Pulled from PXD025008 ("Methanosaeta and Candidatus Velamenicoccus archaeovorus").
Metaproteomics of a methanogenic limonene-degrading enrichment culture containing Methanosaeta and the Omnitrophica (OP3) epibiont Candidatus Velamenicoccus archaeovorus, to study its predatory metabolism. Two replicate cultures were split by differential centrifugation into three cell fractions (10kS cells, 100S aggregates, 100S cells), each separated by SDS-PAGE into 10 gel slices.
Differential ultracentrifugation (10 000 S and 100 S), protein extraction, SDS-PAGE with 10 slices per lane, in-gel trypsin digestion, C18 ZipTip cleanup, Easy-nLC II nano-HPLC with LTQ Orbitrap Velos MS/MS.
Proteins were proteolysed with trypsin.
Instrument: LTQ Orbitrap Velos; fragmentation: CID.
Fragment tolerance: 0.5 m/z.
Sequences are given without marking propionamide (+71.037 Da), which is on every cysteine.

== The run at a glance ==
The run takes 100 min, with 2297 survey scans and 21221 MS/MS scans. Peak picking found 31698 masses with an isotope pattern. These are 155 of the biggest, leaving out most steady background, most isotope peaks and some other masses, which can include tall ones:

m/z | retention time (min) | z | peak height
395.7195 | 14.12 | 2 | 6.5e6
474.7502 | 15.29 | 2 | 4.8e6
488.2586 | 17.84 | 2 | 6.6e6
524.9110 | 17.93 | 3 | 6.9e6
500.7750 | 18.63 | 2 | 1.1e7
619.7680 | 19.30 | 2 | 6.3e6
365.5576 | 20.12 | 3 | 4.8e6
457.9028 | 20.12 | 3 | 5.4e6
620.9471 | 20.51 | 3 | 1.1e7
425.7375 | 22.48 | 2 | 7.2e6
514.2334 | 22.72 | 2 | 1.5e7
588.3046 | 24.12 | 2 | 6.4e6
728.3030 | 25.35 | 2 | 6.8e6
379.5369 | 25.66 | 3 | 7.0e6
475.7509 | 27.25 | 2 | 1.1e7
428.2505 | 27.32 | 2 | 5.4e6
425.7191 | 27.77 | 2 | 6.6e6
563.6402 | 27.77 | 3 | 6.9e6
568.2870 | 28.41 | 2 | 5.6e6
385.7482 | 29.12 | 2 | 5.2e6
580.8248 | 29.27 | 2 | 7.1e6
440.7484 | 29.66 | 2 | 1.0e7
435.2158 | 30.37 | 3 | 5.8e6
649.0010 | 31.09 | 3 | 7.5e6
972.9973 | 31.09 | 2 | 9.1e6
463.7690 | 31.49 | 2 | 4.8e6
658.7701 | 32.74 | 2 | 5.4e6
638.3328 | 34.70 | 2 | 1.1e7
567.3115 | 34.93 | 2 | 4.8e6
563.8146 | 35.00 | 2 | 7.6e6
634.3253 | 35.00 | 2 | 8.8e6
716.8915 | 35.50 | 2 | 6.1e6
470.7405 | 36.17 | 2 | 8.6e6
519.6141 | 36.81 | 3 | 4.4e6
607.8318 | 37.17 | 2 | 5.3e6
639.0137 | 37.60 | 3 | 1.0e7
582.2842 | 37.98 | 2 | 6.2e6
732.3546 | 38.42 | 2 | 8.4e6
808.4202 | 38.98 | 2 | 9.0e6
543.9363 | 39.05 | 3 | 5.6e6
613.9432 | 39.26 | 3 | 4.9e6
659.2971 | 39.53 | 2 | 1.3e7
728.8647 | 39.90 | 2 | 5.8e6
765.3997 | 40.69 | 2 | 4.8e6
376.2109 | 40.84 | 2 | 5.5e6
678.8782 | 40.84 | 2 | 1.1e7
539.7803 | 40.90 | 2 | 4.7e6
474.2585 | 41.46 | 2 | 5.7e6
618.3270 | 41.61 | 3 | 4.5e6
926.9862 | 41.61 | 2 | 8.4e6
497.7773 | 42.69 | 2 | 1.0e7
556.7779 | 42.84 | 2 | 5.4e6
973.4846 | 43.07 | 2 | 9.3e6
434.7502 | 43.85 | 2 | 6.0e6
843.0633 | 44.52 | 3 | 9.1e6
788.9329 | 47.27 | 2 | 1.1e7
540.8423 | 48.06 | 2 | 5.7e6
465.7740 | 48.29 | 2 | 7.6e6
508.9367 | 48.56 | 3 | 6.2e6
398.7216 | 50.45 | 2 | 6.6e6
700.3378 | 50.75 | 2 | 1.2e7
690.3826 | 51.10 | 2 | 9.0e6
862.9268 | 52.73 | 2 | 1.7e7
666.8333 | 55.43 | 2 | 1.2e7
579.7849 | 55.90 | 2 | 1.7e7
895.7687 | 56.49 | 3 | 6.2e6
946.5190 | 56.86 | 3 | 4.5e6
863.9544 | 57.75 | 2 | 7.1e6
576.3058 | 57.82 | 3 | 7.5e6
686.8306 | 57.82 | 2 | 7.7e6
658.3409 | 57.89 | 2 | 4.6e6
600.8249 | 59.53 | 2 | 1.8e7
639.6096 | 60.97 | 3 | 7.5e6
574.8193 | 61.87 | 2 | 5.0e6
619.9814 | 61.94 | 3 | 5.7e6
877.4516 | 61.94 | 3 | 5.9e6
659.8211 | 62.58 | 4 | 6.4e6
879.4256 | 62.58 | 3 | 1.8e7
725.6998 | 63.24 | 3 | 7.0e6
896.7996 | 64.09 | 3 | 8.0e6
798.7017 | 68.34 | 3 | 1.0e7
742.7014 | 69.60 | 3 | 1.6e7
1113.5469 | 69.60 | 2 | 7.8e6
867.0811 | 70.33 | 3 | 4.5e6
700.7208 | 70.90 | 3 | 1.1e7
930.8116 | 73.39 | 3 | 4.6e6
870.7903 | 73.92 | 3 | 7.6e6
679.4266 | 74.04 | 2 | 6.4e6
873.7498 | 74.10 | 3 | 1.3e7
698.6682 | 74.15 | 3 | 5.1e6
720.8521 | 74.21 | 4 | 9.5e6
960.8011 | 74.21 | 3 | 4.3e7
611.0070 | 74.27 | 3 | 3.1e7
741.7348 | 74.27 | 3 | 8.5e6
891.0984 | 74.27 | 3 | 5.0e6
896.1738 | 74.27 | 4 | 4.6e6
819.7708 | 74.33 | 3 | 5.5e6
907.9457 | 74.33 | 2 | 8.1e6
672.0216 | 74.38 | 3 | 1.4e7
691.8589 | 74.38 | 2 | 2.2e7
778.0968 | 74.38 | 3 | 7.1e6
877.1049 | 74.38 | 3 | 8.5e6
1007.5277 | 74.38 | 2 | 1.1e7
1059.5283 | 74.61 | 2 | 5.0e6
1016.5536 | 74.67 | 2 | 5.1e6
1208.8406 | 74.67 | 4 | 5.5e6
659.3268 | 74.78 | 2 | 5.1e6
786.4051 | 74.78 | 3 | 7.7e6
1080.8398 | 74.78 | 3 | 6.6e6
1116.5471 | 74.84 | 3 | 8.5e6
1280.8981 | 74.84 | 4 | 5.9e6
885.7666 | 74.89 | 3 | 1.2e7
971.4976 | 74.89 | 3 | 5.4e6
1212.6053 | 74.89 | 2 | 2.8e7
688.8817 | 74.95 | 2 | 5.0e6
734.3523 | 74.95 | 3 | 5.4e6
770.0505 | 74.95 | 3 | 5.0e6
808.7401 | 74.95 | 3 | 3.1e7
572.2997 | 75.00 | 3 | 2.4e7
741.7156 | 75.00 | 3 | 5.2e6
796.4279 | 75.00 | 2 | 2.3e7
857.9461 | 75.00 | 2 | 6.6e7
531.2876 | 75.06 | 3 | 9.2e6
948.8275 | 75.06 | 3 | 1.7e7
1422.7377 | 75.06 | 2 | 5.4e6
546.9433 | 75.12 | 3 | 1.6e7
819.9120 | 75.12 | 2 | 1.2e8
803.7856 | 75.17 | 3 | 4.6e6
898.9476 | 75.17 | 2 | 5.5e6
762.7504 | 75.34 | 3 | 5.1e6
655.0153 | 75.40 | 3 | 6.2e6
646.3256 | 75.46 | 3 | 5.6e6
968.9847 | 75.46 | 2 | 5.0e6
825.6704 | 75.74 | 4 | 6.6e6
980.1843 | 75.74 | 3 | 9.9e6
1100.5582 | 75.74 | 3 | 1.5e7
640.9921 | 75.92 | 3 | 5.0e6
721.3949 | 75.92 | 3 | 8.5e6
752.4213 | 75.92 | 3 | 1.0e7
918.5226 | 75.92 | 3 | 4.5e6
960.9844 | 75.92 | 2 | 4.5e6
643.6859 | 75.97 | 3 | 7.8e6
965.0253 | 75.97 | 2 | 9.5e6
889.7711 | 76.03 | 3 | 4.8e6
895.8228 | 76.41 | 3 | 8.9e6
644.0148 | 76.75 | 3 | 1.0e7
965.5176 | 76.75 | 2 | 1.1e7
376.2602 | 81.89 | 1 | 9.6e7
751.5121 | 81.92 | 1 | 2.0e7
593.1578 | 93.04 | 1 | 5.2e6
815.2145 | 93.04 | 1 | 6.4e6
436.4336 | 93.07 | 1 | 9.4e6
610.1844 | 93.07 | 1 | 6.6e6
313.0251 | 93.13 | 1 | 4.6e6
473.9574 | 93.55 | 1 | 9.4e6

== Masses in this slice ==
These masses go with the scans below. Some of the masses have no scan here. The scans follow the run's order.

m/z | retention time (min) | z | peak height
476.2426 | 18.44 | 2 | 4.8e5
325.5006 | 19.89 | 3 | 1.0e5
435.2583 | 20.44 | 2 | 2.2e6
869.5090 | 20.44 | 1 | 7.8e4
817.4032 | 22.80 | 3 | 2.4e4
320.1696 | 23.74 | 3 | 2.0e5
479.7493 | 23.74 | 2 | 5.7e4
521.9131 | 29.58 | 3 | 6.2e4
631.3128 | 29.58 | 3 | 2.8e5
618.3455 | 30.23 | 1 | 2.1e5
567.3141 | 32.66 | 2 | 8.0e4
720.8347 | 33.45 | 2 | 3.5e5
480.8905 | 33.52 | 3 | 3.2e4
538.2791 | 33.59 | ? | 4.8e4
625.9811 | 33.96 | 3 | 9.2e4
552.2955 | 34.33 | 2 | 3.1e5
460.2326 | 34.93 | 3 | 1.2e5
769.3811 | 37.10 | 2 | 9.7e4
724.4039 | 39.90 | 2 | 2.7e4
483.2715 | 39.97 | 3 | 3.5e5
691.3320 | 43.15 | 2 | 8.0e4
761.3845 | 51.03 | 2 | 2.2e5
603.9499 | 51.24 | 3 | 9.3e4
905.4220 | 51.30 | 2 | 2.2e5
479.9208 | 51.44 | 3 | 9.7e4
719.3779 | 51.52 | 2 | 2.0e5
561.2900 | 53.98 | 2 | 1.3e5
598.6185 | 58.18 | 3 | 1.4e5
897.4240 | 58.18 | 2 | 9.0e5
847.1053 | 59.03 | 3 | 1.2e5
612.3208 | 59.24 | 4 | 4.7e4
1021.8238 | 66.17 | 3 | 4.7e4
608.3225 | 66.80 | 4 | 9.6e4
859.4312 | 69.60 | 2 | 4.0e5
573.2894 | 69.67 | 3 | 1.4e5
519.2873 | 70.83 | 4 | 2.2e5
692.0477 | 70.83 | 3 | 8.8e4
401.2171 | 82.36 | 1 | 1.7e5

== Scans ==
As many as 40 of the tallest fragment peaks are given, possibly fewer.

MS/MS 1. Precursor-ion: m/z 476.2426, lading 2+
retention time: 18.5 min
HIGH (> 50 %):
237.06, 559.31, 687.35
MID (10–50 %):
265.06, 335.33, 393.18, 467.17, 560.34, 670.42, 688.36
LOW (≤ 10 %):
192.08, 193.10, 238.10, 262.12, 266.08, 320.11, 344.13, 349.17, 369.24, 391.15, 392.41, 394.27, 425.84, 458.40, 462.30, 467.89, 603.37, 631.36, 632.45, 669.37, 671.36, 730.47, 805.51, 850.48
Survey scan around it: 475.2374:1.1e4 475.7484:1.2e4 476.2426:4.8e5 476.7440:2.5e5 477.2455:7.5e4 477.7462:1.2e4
Candidates:
#1 TYQPISDK	99%
Annotation:
237.06 → a2
262.12 → y2
265.06 → b2
335.33 → y6-H2O(2+)
344.13 → y6(2+)
349.17 → y3
393.18 → b3
394.27 → b3 13C
425.84 → y7(2+)
467.17 → p-H2O(2+)
559.31 → y5
560.34 → y5 13C
603.37 → b5
669.37 → y6-H2O
670.42 → y6-NH3
671.36 → y6-NH3 13C
687.35 → y6
688.36 → y6 13C

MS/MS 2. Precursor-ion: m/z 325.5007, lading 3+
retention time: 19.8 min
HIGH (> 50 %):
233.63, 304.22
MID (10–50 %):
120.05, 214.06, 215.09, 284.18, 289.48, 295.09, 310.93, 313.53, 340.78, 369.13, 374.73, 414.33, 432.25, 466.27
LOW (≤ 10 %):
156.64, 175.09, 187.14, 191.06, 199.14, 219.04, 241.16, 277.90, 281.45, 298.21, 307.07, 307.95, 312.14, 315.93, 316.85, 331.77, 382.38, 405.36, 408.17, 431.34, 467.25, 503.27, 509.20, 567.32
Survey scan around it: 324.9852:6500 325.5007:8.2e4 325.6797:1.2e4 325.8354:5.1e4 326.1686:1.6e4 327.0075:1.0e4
Candidates:
#1 FM[+15.9949]ITPGHR	99%
Annotation:
120.05 → imm F
175.09 → y1
233.63 → y4(2+)
284.18 → y5(2+)
295.09 → b2
312.14 → y2
340.78 → y6(2+)
369.13 → y3
408.17 → b3
414.33 → y7(2+)
466.27 → y4
467.25 → y4 13C
509.20 → b4
567.32 → y5

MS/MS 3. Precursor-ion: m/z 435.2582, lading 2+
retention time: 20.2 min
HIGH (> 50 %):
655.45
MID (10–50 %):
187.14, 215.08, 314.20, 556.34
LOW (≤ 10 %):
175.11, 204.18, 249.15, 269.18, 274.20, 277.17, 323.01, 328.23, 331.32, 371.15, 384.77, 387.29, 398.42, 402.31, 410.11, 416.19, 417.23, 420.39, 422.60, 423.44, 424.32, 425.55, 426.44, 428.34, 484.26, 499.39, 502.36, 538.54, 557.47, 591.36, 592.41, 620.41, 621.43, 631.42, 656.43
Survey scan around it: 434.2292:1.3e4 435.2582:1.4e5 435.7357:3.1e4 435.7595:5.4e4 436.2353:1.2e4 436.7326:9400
Candidates:
#1 TLVGAPSPK	99%
Annotation:
187.14 → a2
215.08 → b2 or y4(2+)
314.20 → b3 or y3-NH3
328.23 → y7(2+)
384.77 → y8(2+)
426.44 → p-H2O(2+)
428.34 → y4
499.39 → y5
556.34 → y6
557.47 → y6 13C
655.45 → y7
656.43 → y7 13C

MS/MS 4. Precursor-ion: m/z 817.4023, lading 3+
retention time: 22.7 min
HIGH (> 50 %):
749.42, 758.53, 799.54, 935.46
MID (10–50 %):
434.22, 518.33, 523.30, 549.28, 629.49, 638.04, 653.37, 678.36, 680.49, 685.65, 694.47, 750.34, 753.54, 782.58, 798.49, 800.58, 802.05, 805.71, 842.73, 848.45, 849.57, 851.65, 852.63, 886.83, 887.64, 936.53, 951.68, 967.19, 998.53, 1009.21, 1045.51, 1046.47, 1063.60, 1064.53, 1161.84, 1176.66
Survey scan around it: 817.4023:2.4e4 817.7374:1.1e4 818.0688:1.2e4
Candidates: no peptide assigned

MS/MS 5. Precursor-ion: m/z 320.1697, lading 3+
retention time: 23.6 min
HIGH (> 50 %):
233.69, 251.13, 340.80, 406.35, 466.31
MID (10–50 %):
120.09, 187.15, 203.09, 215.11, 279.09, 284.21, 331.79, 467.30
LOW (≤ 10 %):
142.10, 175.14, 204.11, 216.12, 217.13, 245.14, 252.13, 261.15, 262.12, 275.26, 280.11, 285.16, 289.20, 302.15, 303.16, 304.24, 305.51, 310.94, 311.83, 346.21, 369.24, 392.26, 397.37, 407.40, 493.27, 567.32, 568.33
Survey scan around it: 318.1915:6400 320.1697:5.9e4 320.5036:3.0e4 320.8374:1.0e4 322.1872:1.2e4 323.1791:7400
Compared with scan 2, this peptide measures about 15.99 Da lighter. Recurring here: that scan's y1, y3, y4, y4(2+), y5, y5(2+) and y6(2+). Moved by the same mass, divided by the ion's charge: that scan's b2 to 279.09, b3 to 392.26, b4 to 493.27, y7(2+) to 406.35.
Candidates:
#1 FMITPGHR	99%
Annotation:
120.09 → imm F
175.14 → y1
233.69 → y4(2+)
251.13 → a2
279.09 → b2
284.21 → y5(2+)
340.80 → y6(2+)
369.24 → y3
392.26 → b3
406.35 → y7(2+)
466.31 → y4
467.30 → y4 13C
493.27 → b4
567.32 → y5
568.33 → y5 13C

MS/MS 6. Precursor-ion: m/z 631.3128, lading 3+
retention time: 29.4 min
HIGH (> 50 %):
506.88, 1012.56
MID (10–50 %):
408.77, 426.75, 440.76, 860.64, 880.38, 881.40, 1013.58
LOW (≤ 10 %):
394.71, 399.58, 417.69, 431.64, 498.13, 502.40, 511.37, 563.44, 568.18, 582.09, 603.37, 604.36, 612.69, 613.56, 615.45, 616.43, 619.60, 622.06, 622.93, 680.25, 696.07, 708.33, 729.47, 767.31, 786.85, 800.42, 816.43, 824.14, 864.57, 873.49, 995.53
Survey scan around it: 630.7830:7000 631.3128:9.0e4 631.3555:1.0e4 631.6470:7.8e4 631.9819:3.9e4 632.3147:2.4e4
Candidates:
#1 TAM[+15.9949]KDM[+15.9949]GLPDANIQQVK	99%
Annotation:
440.76 → b8(2+)
502.40 → y4
506.88 → y9(2+)
615.45 → y5
729.47 → y6
767.31 → b7
786.85 → y14(2+)
800.42 → y7
860.64 → y15(2+)
873.49 → b16(2+)
880.38 → b8
881.40 → b8 13C
995.53 → y9-NH3
1012.56 → y9
1013.58 → y9 13C

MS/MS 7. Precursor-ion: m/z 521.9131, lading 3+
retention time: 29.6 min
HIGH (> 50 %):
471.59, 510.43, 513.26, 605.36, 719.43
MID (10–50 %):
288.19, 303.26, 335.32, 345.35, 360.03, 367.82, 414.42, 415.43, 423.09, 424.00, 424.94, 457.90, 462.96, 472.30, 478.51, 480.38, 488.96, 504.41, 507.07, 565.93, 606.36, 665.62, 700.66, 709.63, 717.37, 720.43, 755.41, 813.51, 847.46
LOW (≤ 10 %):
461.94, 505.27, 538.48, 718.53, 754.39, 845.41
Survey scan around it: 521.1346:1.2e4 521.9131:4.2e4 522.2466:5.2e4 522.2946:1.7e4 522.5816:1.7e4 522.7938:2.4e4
Candidates:
#1 YSHTPMQNPDFVK	99%
Annotation:
303.26 → y5(2+)
414.42 → b7-H2O(2+)
423.09 → b7(2+)
480.38 → b8(2+)
538.48 → y9(2+)
605.36 → y5
606.36 → y5 13C
709.63 → b12(2+)
717.37 → b6
719.43 → y6
720.43 → y6 13C
845.41 → b7
847.46 → y7

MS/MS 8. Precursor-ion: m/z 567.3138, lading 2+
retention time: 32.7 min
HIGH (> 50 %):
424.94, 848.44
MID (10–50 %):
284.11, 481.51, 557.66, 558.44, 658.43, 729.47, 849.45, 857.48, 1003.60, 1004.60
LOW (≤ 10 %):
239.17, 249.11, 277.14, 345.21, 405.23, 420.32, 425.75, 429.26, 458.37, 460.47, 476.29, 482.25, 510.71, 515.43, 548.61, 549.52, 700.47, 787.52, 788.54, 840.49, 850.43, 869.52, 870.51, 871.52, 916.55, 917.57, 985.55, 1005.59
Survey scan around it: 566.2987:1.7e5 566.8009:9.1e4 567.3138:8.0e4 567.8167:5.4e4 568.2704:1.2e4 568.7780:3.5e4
Candidates:
#1 LYQAPVSDLK	90%
Annotation:
249.11 → a2
277.14 → b2
405.23 → b3
429.26 → y8(2+)
458.37 → b4-H2O
476.29 → b4
510.71 → y9(2+)
658.43 → y6
729.47 → y7
840.49 → y8-NH3
857.48 → y8
1003.60 → y9-NH3
1004.60 → y9-NH3 13C

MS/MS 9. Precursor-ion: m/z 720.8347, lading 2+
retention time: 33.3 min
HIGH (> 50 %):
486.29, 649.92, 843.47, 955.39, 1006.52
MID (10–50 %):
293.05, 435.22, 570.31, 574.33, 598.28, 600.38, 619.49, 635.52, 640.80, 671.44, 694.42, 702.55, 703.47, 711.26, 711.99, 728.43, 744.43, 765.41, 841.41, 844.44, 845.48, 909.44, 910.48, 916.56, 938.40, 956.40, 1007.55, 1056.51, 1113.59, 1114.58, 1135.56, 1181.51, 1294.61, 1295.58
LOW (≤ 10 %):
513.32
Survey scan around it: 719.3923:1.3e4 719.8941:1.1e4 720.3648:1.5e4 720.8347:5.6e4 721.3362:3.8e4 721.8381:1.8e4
Candidates:
#1 AAYEYDGANPELK	99%
Annotation:
435.22 → b4
486.29 → y4
570.31 → a5
598.28 → b5
600.38 → y5
640.80 → y11-H2O(2+)
649.92 → y11(2+)
671.44 → y6
711.99 → p-H2O(2+)
728.43 → y7
841.41 → b8
843.47 → y8
844.44 → y8 13C
938.40 → b9-NH3
955.39 → b9
956.40 → b9 13C
1006.52 → y9
1007.55 → y9 13C
1135.56 → y10
1181.51 → b11
1294.61 → b12
1295.58 → b12 13C

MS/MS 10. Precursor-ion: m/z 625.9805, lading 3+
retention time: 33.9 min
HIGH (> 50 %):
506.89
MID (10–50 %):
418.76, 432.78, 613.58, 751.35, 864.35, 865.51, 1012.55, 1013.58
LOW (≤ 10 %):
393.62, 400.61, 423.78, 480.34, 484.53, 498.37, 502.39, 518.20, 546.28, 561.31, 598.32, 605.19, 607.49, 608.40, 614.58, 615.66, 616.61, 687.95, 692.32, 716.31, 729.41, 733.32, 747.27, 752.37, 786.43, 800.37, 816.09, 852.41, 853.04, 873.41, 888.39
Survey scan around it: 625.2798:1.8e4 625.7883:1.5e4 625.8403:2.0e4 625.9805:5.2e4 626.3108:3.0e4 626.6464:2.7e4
Relative to scan 6, this peptide measures about 16.00 Da lighter. The peaks in common include that scan's y4, y6, y7, y9 and y9(2+). Shifted by that mass, divided by the ion's charge: that scan's b7 to 751.35, b8 to 864.35, b8(2+) to 432.78, y15(2+) to 852.41.
Candidates:
#1 TAM[+15.9949]KDMGLPDANIQQVK	55%
#2 TAMKDM[+15.9949]GLPDANIQQVK	45%
Annotation (first sequence):
432.78 → b8(2+)
502.39 → y4
506.89 → y9(2+)
546.28 → b5-NH3
687.95 → b13(2+)
729.41 → y6
733.32 → b7-H2O
751.35 → b7
752.37 → b7 13C
800.37 → y7
816.09 → b15(2+)
852.41 → y15(2+)
864.35 → b8
1012.55 → y9
1013.58 → y9 13C

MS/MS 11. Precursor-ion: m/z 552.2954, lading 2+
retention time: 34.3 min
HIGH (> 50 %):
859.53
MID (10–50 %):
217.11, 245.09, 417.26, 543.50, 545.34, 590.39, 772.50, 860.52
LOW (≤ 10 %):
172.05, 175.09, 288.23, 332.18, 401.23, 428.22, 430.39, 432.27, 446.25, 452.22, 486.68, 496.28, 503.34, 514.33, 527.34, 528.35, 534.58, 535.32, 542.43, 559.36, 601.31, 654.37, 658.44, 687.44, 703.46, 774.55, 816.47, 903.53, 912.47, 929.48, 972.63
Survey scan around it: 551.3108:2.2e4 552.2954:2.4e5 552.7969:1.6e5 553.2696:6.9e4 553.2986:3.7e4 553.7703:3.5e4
Candidates:
#1 MISNIQEIR	99%
Annotation:
175.09 → y1
217.11 → a2
245.09 → b2
288.23 → y2
332.18 → b3
417.26 → y3
428.22 → b4-H2O
430.39 → y7(2+)
446.25 → b4
527.34 → y4-H2O
528.35 → y4-NH3
542.43 → b5-NH3
543.50 → p-H2O(2+)
545.34 → y4
559.36 → b5
658.44 → y5
687.44 → b6
772.50 → y6
816.47 → b7
859.53 → y7
860.52 → y7 13C
912.47 → b8-NH3
929.48 → b8
972.63 → y8

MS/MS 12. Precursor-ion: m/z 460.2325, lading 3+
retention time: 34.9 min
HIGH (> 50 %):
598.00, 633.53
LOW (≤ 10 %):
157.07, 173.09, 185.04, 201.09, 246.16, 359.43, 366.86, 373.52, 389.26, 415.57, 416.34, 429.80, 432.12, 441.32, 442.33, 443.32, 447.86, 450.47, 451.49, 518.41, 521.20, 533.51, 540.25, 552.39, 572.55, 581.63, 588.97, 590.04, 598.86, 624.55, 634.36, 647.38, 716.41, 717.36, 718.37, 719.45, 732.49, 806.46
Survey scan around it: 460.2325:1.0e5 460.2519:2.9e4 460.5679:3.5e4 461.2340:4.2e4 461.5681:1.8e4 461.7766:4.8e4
Candidates:
#1 IAERFDEELEK	99%
Annotation:
185.04 → b2
442.33 → a4
533.51 → y8(2+)
588.97 → y9-H2O(2+)
598.00 → y9(2+)
624.55 → y10-H2O(2+)
633.53 → y10(2+)

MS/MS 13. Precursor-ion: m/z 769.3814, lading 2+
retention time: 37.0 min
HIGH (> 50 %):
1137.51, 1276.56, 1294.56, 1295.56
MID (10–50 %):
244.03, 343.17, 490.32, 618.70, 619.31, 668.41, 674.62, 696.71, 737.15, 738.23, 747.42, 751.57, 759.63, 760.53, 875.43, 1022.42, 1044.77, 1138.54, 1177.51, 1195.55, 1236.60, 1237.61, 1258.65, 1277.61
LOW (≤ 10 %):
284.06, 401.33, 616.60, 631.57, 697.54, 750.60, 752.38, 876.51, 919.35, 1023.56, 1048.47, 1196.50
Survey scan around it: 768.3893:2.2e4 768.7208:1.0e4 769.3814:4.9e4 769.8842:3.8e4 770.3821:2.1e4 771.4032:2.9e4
Candidates:
#1 TTVVDM[+15.9949]QQEFVPK	99%
Annotation:
244.03 → y2
284.06 → b3-H2O
343.17 → y3
401.33 → b4
490.32 → y4
618.70 → y10(2+)
619.31 → y5
668.41 → y11(2+)
747.42 → y6
875.43 → y7
876.51 → y7 13C
919.35 → b8
1022.42 → y8
1023.56 → y8 13C
1048.47 → b9
1137.51 → y9
1138.54 → y9 13C
1177.51 → b10-H2O
1195.55 → b10
1196.50 → b10 13C
1236.60 → y10
1237.61 → y10 13C
1276.56 → b11-H2O
1277.61 → b11-H2O 13C
1294.56 → b11
1295.56 → b11 13C

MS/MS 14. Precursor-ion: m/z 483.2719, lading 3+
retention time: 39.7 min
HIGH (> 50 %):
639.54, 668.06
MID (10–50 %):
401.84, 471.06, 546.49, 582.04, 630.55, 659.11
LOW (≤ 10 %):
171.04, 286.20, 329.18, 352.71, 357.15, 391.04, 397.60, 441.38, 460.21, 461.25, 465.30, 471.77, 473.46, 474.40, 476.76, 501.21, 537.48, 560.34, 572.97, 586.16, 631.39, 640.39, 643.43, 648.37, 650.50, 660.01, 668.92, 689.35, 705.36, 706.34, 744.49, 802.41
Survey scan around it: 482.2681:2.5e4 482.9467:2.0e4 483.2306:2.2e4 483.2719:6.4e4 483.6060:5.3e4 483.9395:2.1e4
Candidates:
#1 IGDAPLHTGLANLR	99%
Annotation:
171.04 → b2
286.20 → b3
329.18 → a4
357.15 → b4
441.38 → y8(2+)
473.46 → y4
546.49 → y10(2+)
582.04 → y11(2+)
586.16 → y5
630.55 → y12-H2O(2+)
639.54 → y12(2+)
659.11 → y13-H2O(2+)
668.06 → y13(2+)
744.49 → y7

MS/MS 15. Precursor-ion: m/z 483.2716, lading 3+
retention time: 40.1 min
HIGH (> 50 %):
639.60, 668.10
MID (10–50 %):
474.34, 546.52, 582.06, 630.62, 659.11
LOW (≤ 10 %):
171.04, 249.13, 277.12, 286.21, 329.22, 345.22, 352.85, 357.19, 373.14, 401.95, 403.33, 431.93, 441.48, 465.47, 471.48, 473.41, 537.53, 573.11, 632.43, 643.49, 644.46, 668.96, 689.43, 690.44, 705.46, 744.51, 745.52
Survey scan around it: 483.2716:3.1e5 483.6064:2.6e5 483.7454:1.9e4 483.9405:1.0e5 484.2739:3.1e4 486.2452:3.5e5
Same precursor as scan 14 and at about the same time. Recurring here: scan 14's b4, y4, y7, y8(2+), y10(2+), y11(2+), y12(2+) and y13(2+).
Candidates:
#1 IGDAPLHTGLANLR	99%
Annotation:
171.04 → b2
286.21 → b3
352.85 → b7(2+)
357.19 → b4
441.48 → y8(2+)
473.41 → y4
537.53 → y10-H2O(2+)
546.52 → y10(2+)
582.06 → y11(2+)
630.62 → y12-H2O(2+)
639.60 → y12(2+)
659.11 → y13-H2O(2+)
668.10 → y13(2+)
744.51 → y7

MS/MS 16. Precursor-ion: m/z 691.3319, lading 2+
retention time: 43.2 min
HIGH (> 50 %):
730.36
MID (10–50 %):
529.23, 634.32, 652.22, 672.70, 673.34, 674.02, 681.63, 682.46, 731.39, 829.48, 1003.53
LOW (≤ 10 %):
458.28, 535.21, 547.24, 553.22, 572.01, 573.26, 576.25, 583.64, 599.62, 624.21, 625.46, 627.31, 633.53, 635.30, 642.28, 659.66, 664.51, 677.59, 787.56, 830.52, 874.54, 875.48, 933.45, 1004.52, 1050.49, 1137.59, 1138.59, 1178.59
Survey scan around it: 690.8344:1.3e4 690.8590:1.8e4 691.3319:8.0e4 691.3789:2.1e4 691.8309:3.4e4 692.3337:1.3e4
Candidates:
#1 GGTYCVPGPFGAGK	99%
Annotation:
535.21 → b5-H2O
553.22 → b5
576.25 → y6
624.21 → a6
625.46 → y12-H2O(2+)
634.32 → b6-H2O
652.22 → b6
730.36 → y8
829.48 → y9
830.52 → y9 13C
1003.53 → y10
1004.52 → y10 13C
1050.49 → b10
1178.59 → b12

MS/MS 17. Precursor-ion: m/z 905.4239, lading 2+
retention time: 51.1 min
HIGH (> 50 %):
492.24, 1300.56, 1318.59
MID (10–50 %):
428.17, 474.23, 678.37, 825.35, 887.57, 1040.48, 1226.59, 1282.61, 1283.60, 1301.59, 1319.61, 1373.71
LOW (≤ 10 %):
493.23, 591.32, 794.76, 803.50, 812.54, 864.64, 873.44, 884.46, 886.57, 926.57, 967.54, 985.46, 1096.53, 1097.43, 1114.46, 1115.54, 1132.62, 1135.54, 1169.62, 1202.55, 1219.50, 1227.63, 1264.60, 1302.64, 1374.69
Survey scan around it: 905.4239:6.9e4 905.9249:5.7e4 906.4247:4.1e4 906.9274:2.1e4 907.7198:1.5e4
Candidates:
#1 VSSYFGENTFSVPTM[+15.9949]K	99%
Annotation:
474.23 → y4-H2O
492.24 → y4
493.23 → y4 13C
591.32 → y5
678.37 → y6
803.50 → y14-H2O(2+)
812.54 → y14(2+)
825.35 → y7
884.46 → b8
926.57 → y8
967.54 → b9-H2O
985.46 → b9
1040.48 → y9
1114.46 → b10-H2O
1132.62 → b10
1169.62 → y10
1202.55 → b11-NH3
1219.50 → b11
1226.59 → y11
1227.63 → y11 13C
1300.56 → b12-H2O
1301.59 → b12-H2O 13C
1318.59 → b12
1319.61 → b12 13C
1373.71 → y12
1374.69 → y12 13C

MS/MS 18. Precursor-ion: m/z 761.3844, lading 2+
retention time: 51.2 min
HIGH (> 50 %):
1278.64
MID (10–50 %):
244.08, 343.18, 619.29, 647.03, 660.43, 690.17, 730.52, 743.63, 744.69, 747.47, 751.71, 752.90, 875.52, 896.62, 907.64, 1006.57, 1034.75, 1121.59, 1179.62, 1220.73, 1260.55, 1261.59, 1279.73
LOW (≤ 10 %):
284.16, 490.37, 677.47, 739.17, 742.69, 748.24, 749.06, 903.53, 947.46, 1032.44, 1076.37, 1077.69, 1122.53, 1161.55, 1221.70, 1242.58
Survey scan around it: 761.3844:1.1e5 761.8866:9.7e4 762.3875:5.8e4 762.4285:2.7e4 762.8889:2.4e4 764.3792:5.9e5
Relative to scan 13, this peptide measures about 15.99 Da lighter. Recurring here: that scan's y2, y3, y4, y6 and y7. Shifted by that mass: that scan's b8 to 903.53, b9 to 1032.44, b10 to 1179.62, b11 to 1278.64, y8 to 1006.57.
Candidates:
#1 TTVVDMQQEFVPK	99%
Annotation:
244.08 → y2
284.16 → b3-H2O
343.18 → y3
490.37 → y4
660.43 → y11(2+)
730.52 → y6-NH3
747.47 → y6
875.52 → y7
903.53 → b8
1006.57 → y8
1032.44 → b9
1121.59 → y9
1122.53 → y9 13C
1161.55 → b10-H2O
1179.62 → b10
1220.73 → y10
1221.70 → y10 13C
1260.55 → b11-H2O
1278.64 → b11
1279.73 → b11 13C

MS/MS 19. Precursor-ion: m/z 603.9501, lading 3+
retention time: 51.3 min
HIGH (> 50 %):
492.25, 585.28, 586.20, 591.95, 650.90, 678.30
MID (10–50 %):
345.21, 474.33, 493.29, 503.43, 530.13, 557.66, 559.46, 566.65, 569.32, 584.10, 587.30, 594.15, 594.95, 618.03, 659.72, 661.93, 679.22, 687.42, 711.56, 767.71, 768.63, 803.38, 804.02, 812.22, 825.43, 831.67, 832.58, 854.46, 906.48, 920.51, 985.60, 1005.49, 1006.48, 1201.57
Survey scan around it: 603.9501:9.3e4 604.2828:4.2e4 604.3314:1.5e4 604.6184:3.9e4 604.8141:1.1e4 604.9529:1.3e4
Same neutral mass as scan 17, in a different charge state and at about the same time. Recurring here: scan 17's b9, y4, y6, y7 and y14(2+).
Candidates:
#1 VSSYFGENTFSVPTM[+15.9949]K	99%
Annotation:
492.25 → y4
557.66 → b10-H2O(2+)
566.65 → b10(2+)
584.10 → b5
585.28 → y10(2+)
650.90 → b12-H2O(2+)
659.72 → b12(2+)
678.30 → y6
679.22 → y6 13C
687.42 → y12(2+)
803.38 → y14-H2O(2+)
812.22 → y14(2+)
825.43 → y7
832.58 → b15(2+)
985.60 → b9
1201.57 → b11-H2O

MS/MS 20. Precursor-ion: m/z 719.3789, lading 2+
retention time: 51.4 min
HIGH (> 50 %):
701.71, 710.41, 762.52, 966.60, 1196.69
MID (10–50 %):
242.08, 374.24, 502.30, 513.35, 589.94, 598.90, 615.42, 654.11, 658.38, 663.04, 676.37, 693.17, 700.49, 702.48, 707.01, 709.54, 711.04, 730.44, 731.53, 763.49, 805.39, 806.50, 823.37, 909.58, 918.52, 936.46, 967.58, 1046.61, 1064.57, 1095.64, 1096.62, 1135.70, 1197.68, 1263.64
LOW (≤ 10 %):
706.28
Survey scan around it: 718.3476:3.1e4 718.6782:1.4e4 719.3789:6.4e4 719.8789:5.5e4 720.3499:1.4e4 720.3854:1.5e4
Candidates:
#1 LQTEGFFLQAQR	99%
Annotation:
242.08 → b2
374.24 → y3
502.30 → y4
589.94 → y10-H2O(2+)
598.90 → y10(2+)
615.42 → y5
658.38 → b6-H2O
663.04 → y11(2+)
676.37 → b6
710.41 → p-H2O(2+)
762.52 → y6
763.49 → y6 13C
805.39 → b7-H2O
823.37 → b7
909.58 → y7
918.52 → b8-H2O
936.46 → b8
966.60 → y8
967.58 → y8 13C
1046.61 → b9-H2O
1064.57 → b9
1095.64 → y9
1096.62 → y9 13C
1135.70 → b10
1196.69 → y10
1197.68 → y10 13C
1263.64 → b11

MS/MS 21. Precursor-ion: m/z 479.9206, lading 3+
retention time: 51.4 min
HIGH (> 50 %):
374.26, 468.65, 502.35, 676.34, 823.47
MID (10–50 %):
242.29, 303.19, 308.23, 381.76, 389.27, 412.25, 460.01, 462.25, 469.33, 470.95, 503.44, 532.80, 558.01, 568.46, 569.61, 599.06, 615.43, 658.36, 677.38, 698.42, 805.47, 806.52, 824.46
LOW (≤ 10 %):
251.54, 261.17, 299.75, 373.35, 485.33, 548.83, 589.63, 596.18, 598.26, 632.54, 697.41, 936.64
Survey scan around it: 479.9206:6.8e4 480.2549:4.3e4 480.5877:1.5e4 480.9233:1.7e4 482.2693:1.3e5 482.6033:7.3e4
The same neutral mass as scan 20, in a different charge state and at about the same time. The peaks in common include that scan's b2, b6, b7, b8, y3, y4, y5 and y10(2+).
Candidates:
#1 LQTEGFFLQAQR	99%
Annotation:
242.29 → b2
303.19 → y2
308.23 → y5(2+)
374.26 → y3
381.76 → y6(2+)
412.25 → b7(2+)
460.01 → b8-H2O(2+)
468.65 → b8(2+)
485.33 → y4-NH3
502.35 → y4
503.44 → y4 13C
532.80 → b9(2+)
568.46 → b10(2+)
598.26 → y5-NH3
599.06 → y10(2+)
615.43 → y5
632.54 → b11(2+)
658.36 → b6-H2O
676.34 → b6
677.38 → b6 13C
805.47 → b7-H2O
823.47 → b7
824.46 → b7 13C
936.64 → b8

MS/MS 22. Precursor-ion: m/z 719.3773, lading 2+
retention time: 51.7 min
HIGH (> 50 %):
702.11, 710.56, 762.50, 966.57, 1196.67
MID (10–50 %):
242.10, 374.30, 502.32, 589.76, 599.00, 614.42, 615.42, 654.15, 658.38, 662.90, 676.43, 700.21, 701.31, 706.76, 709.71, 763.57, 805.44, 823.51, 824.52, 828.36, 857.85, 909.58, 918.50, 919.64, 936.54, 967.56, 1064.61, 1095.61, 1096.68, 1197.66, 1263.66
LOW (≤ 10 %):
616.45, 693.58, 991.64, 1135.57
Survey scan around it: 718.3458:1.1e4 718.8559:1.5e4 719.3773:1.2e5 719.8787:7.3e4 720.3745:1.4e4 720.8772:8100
The same neutral mass as scan 21, in a different charge state and at about the same time. Recurring here: that scan's b2, b6, b7, b8, y3, y4, y5 and y10(2+).
Candidates:
#1 LQTEGFFLQAQR	99%
Annotation:
242.10 → b2
374.30 → y3
502.32 → y4
599.00 → y10(2+)
615.42 → y5
616.45 → y5 13C
658.38 → b6-H2O
662.90 → y11(2+)
676.43 → b6
710.56 → p-H2O(2+)
762.50 → y6
763.57 → y6 13C
805.44 → b7-H2O
823.51 → b7
909.58 → y7
918.50 → b8-H2O
919.64 → b8-H2O 13C
936.54 → b8
966.57 → y8
967.56 → y8 13C
1064.61 → b9
1095.61 → y9
1096.68 → y9 13C
1135.57 → b10
1196.67 → y10
1197.66 → y10 13C
1263.66 → b11

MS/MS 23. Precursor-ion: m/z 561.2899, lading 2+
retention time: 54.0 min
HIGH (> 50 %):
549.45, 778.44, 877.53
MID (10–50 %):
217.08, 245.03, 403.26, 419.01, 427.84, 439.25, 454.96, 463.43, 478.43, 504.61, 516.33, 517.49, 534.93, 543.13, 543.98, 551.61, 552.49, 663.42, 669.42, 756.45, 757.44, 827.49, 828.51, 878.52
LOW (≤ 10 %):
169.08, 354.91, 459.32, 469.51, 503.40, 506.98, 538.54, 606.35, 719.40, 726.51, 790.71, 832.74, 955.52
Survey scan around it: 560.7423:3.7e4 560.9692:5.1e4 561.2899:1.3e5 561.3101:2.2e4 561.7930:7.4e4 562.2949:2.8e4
Candidates:
#1 IMVDFLNNR	99%
Annotation:
217.08 → a2
245.03 → b2
403.26 → y3
439.25 → y7(2+)
459.32 → b4
516.33 → y4
552.49 → p-H2O(2+)
606.35 → b5
663.42 → y5
719.40 → b6
778.44 → y6
877.53 → y7
878.52 → y7 13C

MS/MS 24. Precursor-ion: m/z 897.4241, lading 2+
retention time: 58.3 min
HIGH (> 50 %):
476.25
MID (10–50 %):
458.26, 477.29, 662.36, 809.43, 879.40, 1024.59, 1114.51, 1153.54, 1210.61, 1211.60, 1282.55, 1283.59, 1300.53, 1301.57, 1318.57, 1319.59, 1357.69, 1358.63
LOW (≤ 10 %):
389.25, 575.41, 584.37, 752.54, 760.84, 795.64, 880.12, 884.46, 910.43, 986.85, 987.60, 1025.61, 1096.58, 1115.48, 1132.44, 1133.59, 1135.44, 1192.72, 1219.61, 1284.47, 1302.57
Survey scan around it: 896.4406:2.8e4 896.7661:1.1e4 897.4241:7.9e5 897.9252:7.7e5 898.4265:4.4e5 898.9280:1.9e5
Against scan 19, this peptide measures about 15.99 Da lighter. The peaks in common include scan 19's b5. Shifted by that mass: that scan's y4 to 476.25, y6 to 662.36, y7 to 809.43.
Candidates:
#1 VSSYFGENTFSVPTMK	99%
Annotation:
458.26 → y4-H2O
476.25 → y4
477.29 → y4 13C
575.41 → y5
584.37 → b5
662.36 → y6
760.84 → y13(2+)
809.43 → y7
884.46 → b8
910.43 → y8
1024.59 → y9
1025.61 → y9 13C
1114.51 → b10-H2O
1132.44 → b10
1133.59 → b10 13C
1135.44 → y10-H2O
1153.54 → y10
1192.72 → y11-H2O
1210.61 → y11
1211.60 → y11 13C
1219.61 → b11
1300.53 → b12-H2O
1318.57 → b12
1319.59 → b12 13C
1357.69 → y12
1358.63 → y12 13C

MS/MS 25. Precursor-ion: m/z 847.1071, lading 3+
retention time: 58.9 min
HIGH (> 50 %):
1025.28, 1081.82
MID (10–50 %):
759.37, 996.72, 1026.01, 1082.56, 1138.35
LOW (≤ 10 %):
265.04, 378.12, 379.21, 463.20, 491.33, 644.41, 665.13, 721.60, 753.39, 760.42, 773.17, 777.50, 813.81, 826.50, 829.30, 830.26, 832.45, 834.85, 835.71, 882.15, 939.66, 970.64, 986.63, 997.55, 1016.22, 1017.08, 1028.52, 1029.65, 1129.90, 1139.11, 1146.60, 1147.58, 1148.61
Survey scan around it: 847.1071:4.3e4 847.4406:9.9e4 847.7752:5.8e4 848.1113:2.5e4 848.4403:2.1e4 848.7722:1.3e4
Candidates:
#1 TYLIGNDAFQESDVTGITRPITK	90%
Annotation:
265.04 → b2
378.12 → b3
379.21 → b3 13C
721.60 → y20(3+)
759.37 → b7-H2O or y21(3+)
773.17 → y14(2+)
813.81 → y22(3+)
882.15 → y16(2+)
939.66 → y17(2+)
996.72 → y18(2+)
1016.22 → y19-H2O(2+)
1025.28 → y19(2+)
1081.82 → y20(2+)
1138.35 → y21(2+)
1146.60 → b21(2+)

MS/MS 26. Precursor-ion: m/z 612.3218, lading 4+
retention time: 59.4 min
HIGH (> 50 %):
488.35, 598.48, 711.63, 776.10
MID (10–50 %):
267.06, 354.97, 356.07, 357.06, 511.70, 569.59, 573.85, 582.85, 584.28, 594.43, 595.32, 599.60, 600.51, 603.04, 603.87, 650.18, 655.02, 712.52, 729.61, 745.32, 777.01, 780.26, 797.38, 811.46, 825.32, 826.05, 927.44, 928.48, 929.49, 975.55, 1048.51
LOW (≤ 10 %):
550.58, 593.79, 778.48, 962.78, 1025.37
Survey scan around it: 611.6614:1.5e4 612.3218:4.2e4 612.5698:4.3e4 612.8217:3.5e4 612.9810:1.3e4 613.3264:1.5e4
Candidates:
#1 IM[+15.9949]NFGAFVEILPNKEGLCHVK	90%
Annotation:
357.06 → b3-H2O
598.48 → y10(2+)
650.18 → b6
655.02 → y11(2+)
711.63 → y12(2+)
729.61 → y19(3+)
776.10 → y13(2+)
780.26 → b7-NH3
797.38 → b7
825.32 → y14(2+)
1025.37 → b9

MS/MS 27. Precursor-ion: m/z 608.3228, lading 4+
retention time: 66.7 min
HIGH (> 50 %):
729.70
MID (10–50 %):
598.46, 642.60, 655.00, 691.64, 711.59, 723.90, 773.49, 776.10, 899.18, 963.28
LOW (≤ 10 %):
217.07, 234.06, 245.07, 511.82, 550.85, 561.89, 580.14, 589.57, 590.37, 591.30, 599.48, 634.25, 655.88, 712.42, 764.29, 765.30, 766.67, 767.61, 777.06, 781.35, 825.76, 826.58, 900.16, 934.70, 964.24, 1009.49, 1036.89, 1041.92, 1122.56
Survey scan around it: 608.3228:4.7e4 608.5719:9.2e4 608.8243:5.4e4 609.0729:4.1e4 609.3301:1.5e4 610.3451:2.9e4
Relative to scan 26, this peptide measures about 16.00 Da lighter. The peaks in common include scan 26's y10(2+), y11(2+), y12(2+), y13(2+), y14(2+) and y19(3+). Shifted by that mass: scan 26's b6 to 634.25, b7 to 781.35, b9 to 1009.49.
Candidates:
#1 IMNFGAFVEILPNKEGLCHVK	99%
Annotation:
217.07 → a2
245.07 → b2
550.85 → y14(3+)
561.89 → b10(2+)
598.46 → y10(2+)
634.25 → b6
642.60 → y17(3+)
655.00 → y11(2+)
691.64 → y18(3+)
711.59 → y12(2+)
723.90 → b13(2+)
729.70 → y19(3+)
764.29 → b7-NH3
773.49 → y20(3+)
776.10 → y13(2+)
781.35 → b7
825.76 → y14(2+)
899.18 → y15(2+)
934.70 → y16(2+)
963.28 → y17(2+)
1009.49 → b9
1036.89 → y18(2+)
1122.56 → b10

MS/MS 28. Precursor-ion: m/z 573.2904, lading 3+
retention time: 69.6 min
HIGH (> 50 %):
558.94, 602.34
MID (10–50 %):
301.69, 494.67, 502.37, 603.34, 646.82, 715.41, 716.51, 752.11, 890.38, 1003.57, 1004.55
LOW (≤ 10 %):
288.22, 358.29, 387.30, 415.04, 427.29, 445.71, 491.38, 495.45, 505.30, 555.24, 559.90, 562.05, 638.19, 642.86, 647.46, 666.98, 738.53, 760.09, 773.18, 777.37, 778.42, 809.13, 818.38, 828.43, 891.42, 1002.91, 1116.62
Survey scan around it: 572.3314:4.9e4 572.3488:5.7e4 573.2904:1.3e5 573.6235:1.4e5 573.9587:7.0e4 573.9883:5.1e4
Candidates:
#1 WGGEEFAIILPDTNR	90%
Annotation:
301.69 → y5(2+)
358.29 → y6(2+)
415.04 → y7(2+)
445.71 → b8(2+)
502.37 → b9(2+)
505.30 → y4
558.94 → b10(2+)
602.34 → y5
603.34 → y5 13C
715.41 → y6
777.37 → b7
778.42 → b7 13C
828.43 → y7
890.38 → b8
891.42 → b8 13C
1003.57 → b9
1004.55 → b9 13C
1116.62 → b10

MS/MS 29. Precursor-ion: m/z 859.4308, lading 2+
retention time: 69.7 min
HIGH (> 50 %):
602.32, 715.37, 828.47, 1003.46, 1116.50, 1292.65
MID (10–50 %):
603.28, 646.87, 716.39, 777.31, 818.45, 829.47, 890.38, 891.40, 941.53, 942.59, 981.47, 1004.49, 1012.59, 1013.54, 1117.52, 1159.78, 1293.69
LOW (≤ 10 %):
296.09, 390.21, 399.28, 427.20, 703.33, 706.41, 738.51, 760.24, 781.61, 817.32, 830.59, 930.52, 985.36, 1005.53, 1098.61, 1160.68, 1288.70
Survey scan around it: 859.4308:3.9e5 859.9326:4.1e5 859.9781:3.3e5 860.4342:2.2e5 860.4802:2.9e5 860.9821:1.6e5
Same neutral mass as scan 28, at another charge and at about the same time. Recurring here: scan 28's b7, b8, b9, b10, y5, y6 and y7.
Candidates:
#1 WGGEEFAIILPDTNR	99%
Annotation:
390.21 → y3
602.32 → y5
603.28 → y5 13C
706.41 → b6
715.37 → y6
716.39 → y6 13C
760.24 → b7-NH3
777.31 → b7
828.47 → y7
829.47 → y7 13C
890.38 → b8
891.40 → b8 13C
941.53 → y8
942.59 → y8 13C
985.36 → b9-H2O
1003.46 → b9
1004.49 → b9 13C
1012.59 → y9
1013.54 → y9 13C
1098.61 → b10-H2O
1116.50 → b10
1117.52 → b10 13C
1159.78 → y10
1160.68 → y10 13C
1288.70 → y11

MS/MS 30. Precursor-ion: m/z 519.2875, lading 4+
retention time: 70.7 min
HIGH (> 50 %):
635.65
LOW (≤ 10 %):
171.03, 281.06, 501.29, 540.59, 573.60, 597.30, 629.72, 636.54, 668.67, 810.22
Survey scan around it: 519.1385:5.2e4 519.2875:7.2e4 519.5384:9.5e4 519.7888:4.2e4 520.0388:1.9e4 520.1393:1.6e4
Candidates:
#1 AVDAVVEELKELSTSIKDK	90%
Annotation:
171.03 → b2
540.59 → y14(3+)
573.60 → y15(3+)
597.30 → y16(3+)
635.65 → y17(3+)
668.67 → y18(3+)

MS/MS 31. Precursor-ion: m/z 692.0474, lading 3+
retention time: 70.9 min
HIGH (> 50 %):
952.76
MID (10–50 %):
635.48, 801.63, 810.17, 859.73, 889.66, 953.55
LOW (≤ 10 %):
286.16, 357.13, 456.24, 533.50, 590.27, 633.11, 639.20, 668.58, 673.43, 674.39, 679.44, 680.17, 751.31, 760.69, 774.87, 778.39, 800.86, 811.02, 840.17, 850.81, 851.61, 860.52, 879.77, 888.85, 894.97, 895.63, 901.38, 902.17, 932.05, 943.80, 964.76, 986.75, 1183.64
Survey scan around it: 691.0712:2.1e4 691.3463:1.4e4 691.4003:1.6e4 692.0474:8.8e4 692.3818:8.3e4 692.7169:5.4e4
Candidates:
#1 AVDAVVEELKELSTSIKDK	99%
Annotation:
286.16 → b3
357.13 → b4
456.24 → b5
590.27 → y5
635.48 → y17(3+)
668.58 → y18(3+)
673.43 → y6-H2O
674.39 → y6-NH3
760.69 → y13(2+)
778.39 → y7
810.17 → y14(2+)
850.81 → y15-H2O(2+) or y15-NH3(2+)
859.73 → y15(2+)
894.97 → y16(2+)
952.76 → y17(2+)
964.76 → b18(2+)
1183.64 → b11

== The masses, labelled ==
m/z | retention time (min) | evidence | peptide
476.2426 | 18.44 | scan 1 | TYQPISDK
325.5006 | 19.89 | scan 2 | FM[+15.9949]ITPGHR
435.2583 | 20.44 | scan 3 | TLVGAPSPK
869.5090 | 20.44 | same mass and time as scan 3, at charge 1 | TLVGAPSPK
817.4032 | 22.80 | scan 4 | unknown
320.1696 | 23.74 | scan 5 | FMITPGHR
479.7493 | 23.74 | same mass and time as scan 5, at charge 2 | FMITPGHR
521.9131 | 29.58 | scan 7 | YSHTPMQNPDFVK
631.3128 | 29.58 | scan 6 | TAM[+15.9949]KDM[+15.9949]GLPDANIQQVK
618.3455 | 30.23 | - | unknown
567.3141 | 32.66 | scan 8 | LYQAPVSDLK
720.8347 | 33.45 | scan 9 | AAYEYDGANPELK
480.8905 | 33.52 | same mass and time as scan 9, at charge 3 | AAYEYDGANPELK
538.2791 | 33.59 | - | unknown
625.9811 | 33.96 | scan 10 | TAM[+15.9949]KDMGLPDANIQQVK (site uncertain)
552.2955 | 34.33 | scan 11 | MISNIQEIR
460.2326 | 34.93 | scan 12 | IAERFDEELEK
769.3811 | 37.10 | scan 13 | TTVVDM[+15.9949]QQEFVPK
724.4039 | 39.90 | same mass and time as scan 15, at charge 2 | IGDAPLHTGLANLR
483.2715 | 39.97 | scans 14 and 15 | IGDAPLHTGLANLR
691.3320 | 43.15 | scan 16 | GGTYCVPGPFGAGK
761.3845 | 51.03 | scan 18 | TTVVDMQQEFVPK
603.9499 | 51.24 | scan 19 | VSSYFGENTFSVPTM[+15.9949]K
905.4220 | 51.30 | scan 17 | VSSYFGENTFSVPTM[+15.9949]K
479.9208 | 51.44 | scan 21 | LQTEGFFLQAQR
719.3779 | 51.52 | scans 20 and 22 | LQTEGFFLQAQR
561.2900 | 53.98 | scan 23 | IMVDFLNNR
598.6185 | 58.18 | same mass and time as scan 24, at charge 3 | VSSYFGENTFSVPTMK
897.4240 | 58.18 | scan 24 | VSSYFGENTFSVPTMK
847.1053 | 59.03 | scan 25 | TYLIGNDAFQESDVTGITRPITK
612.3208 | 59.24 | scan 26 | IM[+15.9949]NFGAFVEILPNKEGLCHVK
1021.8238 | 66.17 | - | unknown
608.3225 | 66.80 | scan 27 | IMNFGAFVEILPNKEGLCHVK
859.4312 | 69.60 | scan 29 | WGGEEFAIILPDTNR
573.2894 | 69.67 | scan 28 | WGGEEFAIILPDTNR
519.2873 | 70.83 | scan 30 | AVDAVVEELKELSTSIKDK
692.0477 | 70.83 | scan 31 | AVDAVVEELKELSTSIKDK
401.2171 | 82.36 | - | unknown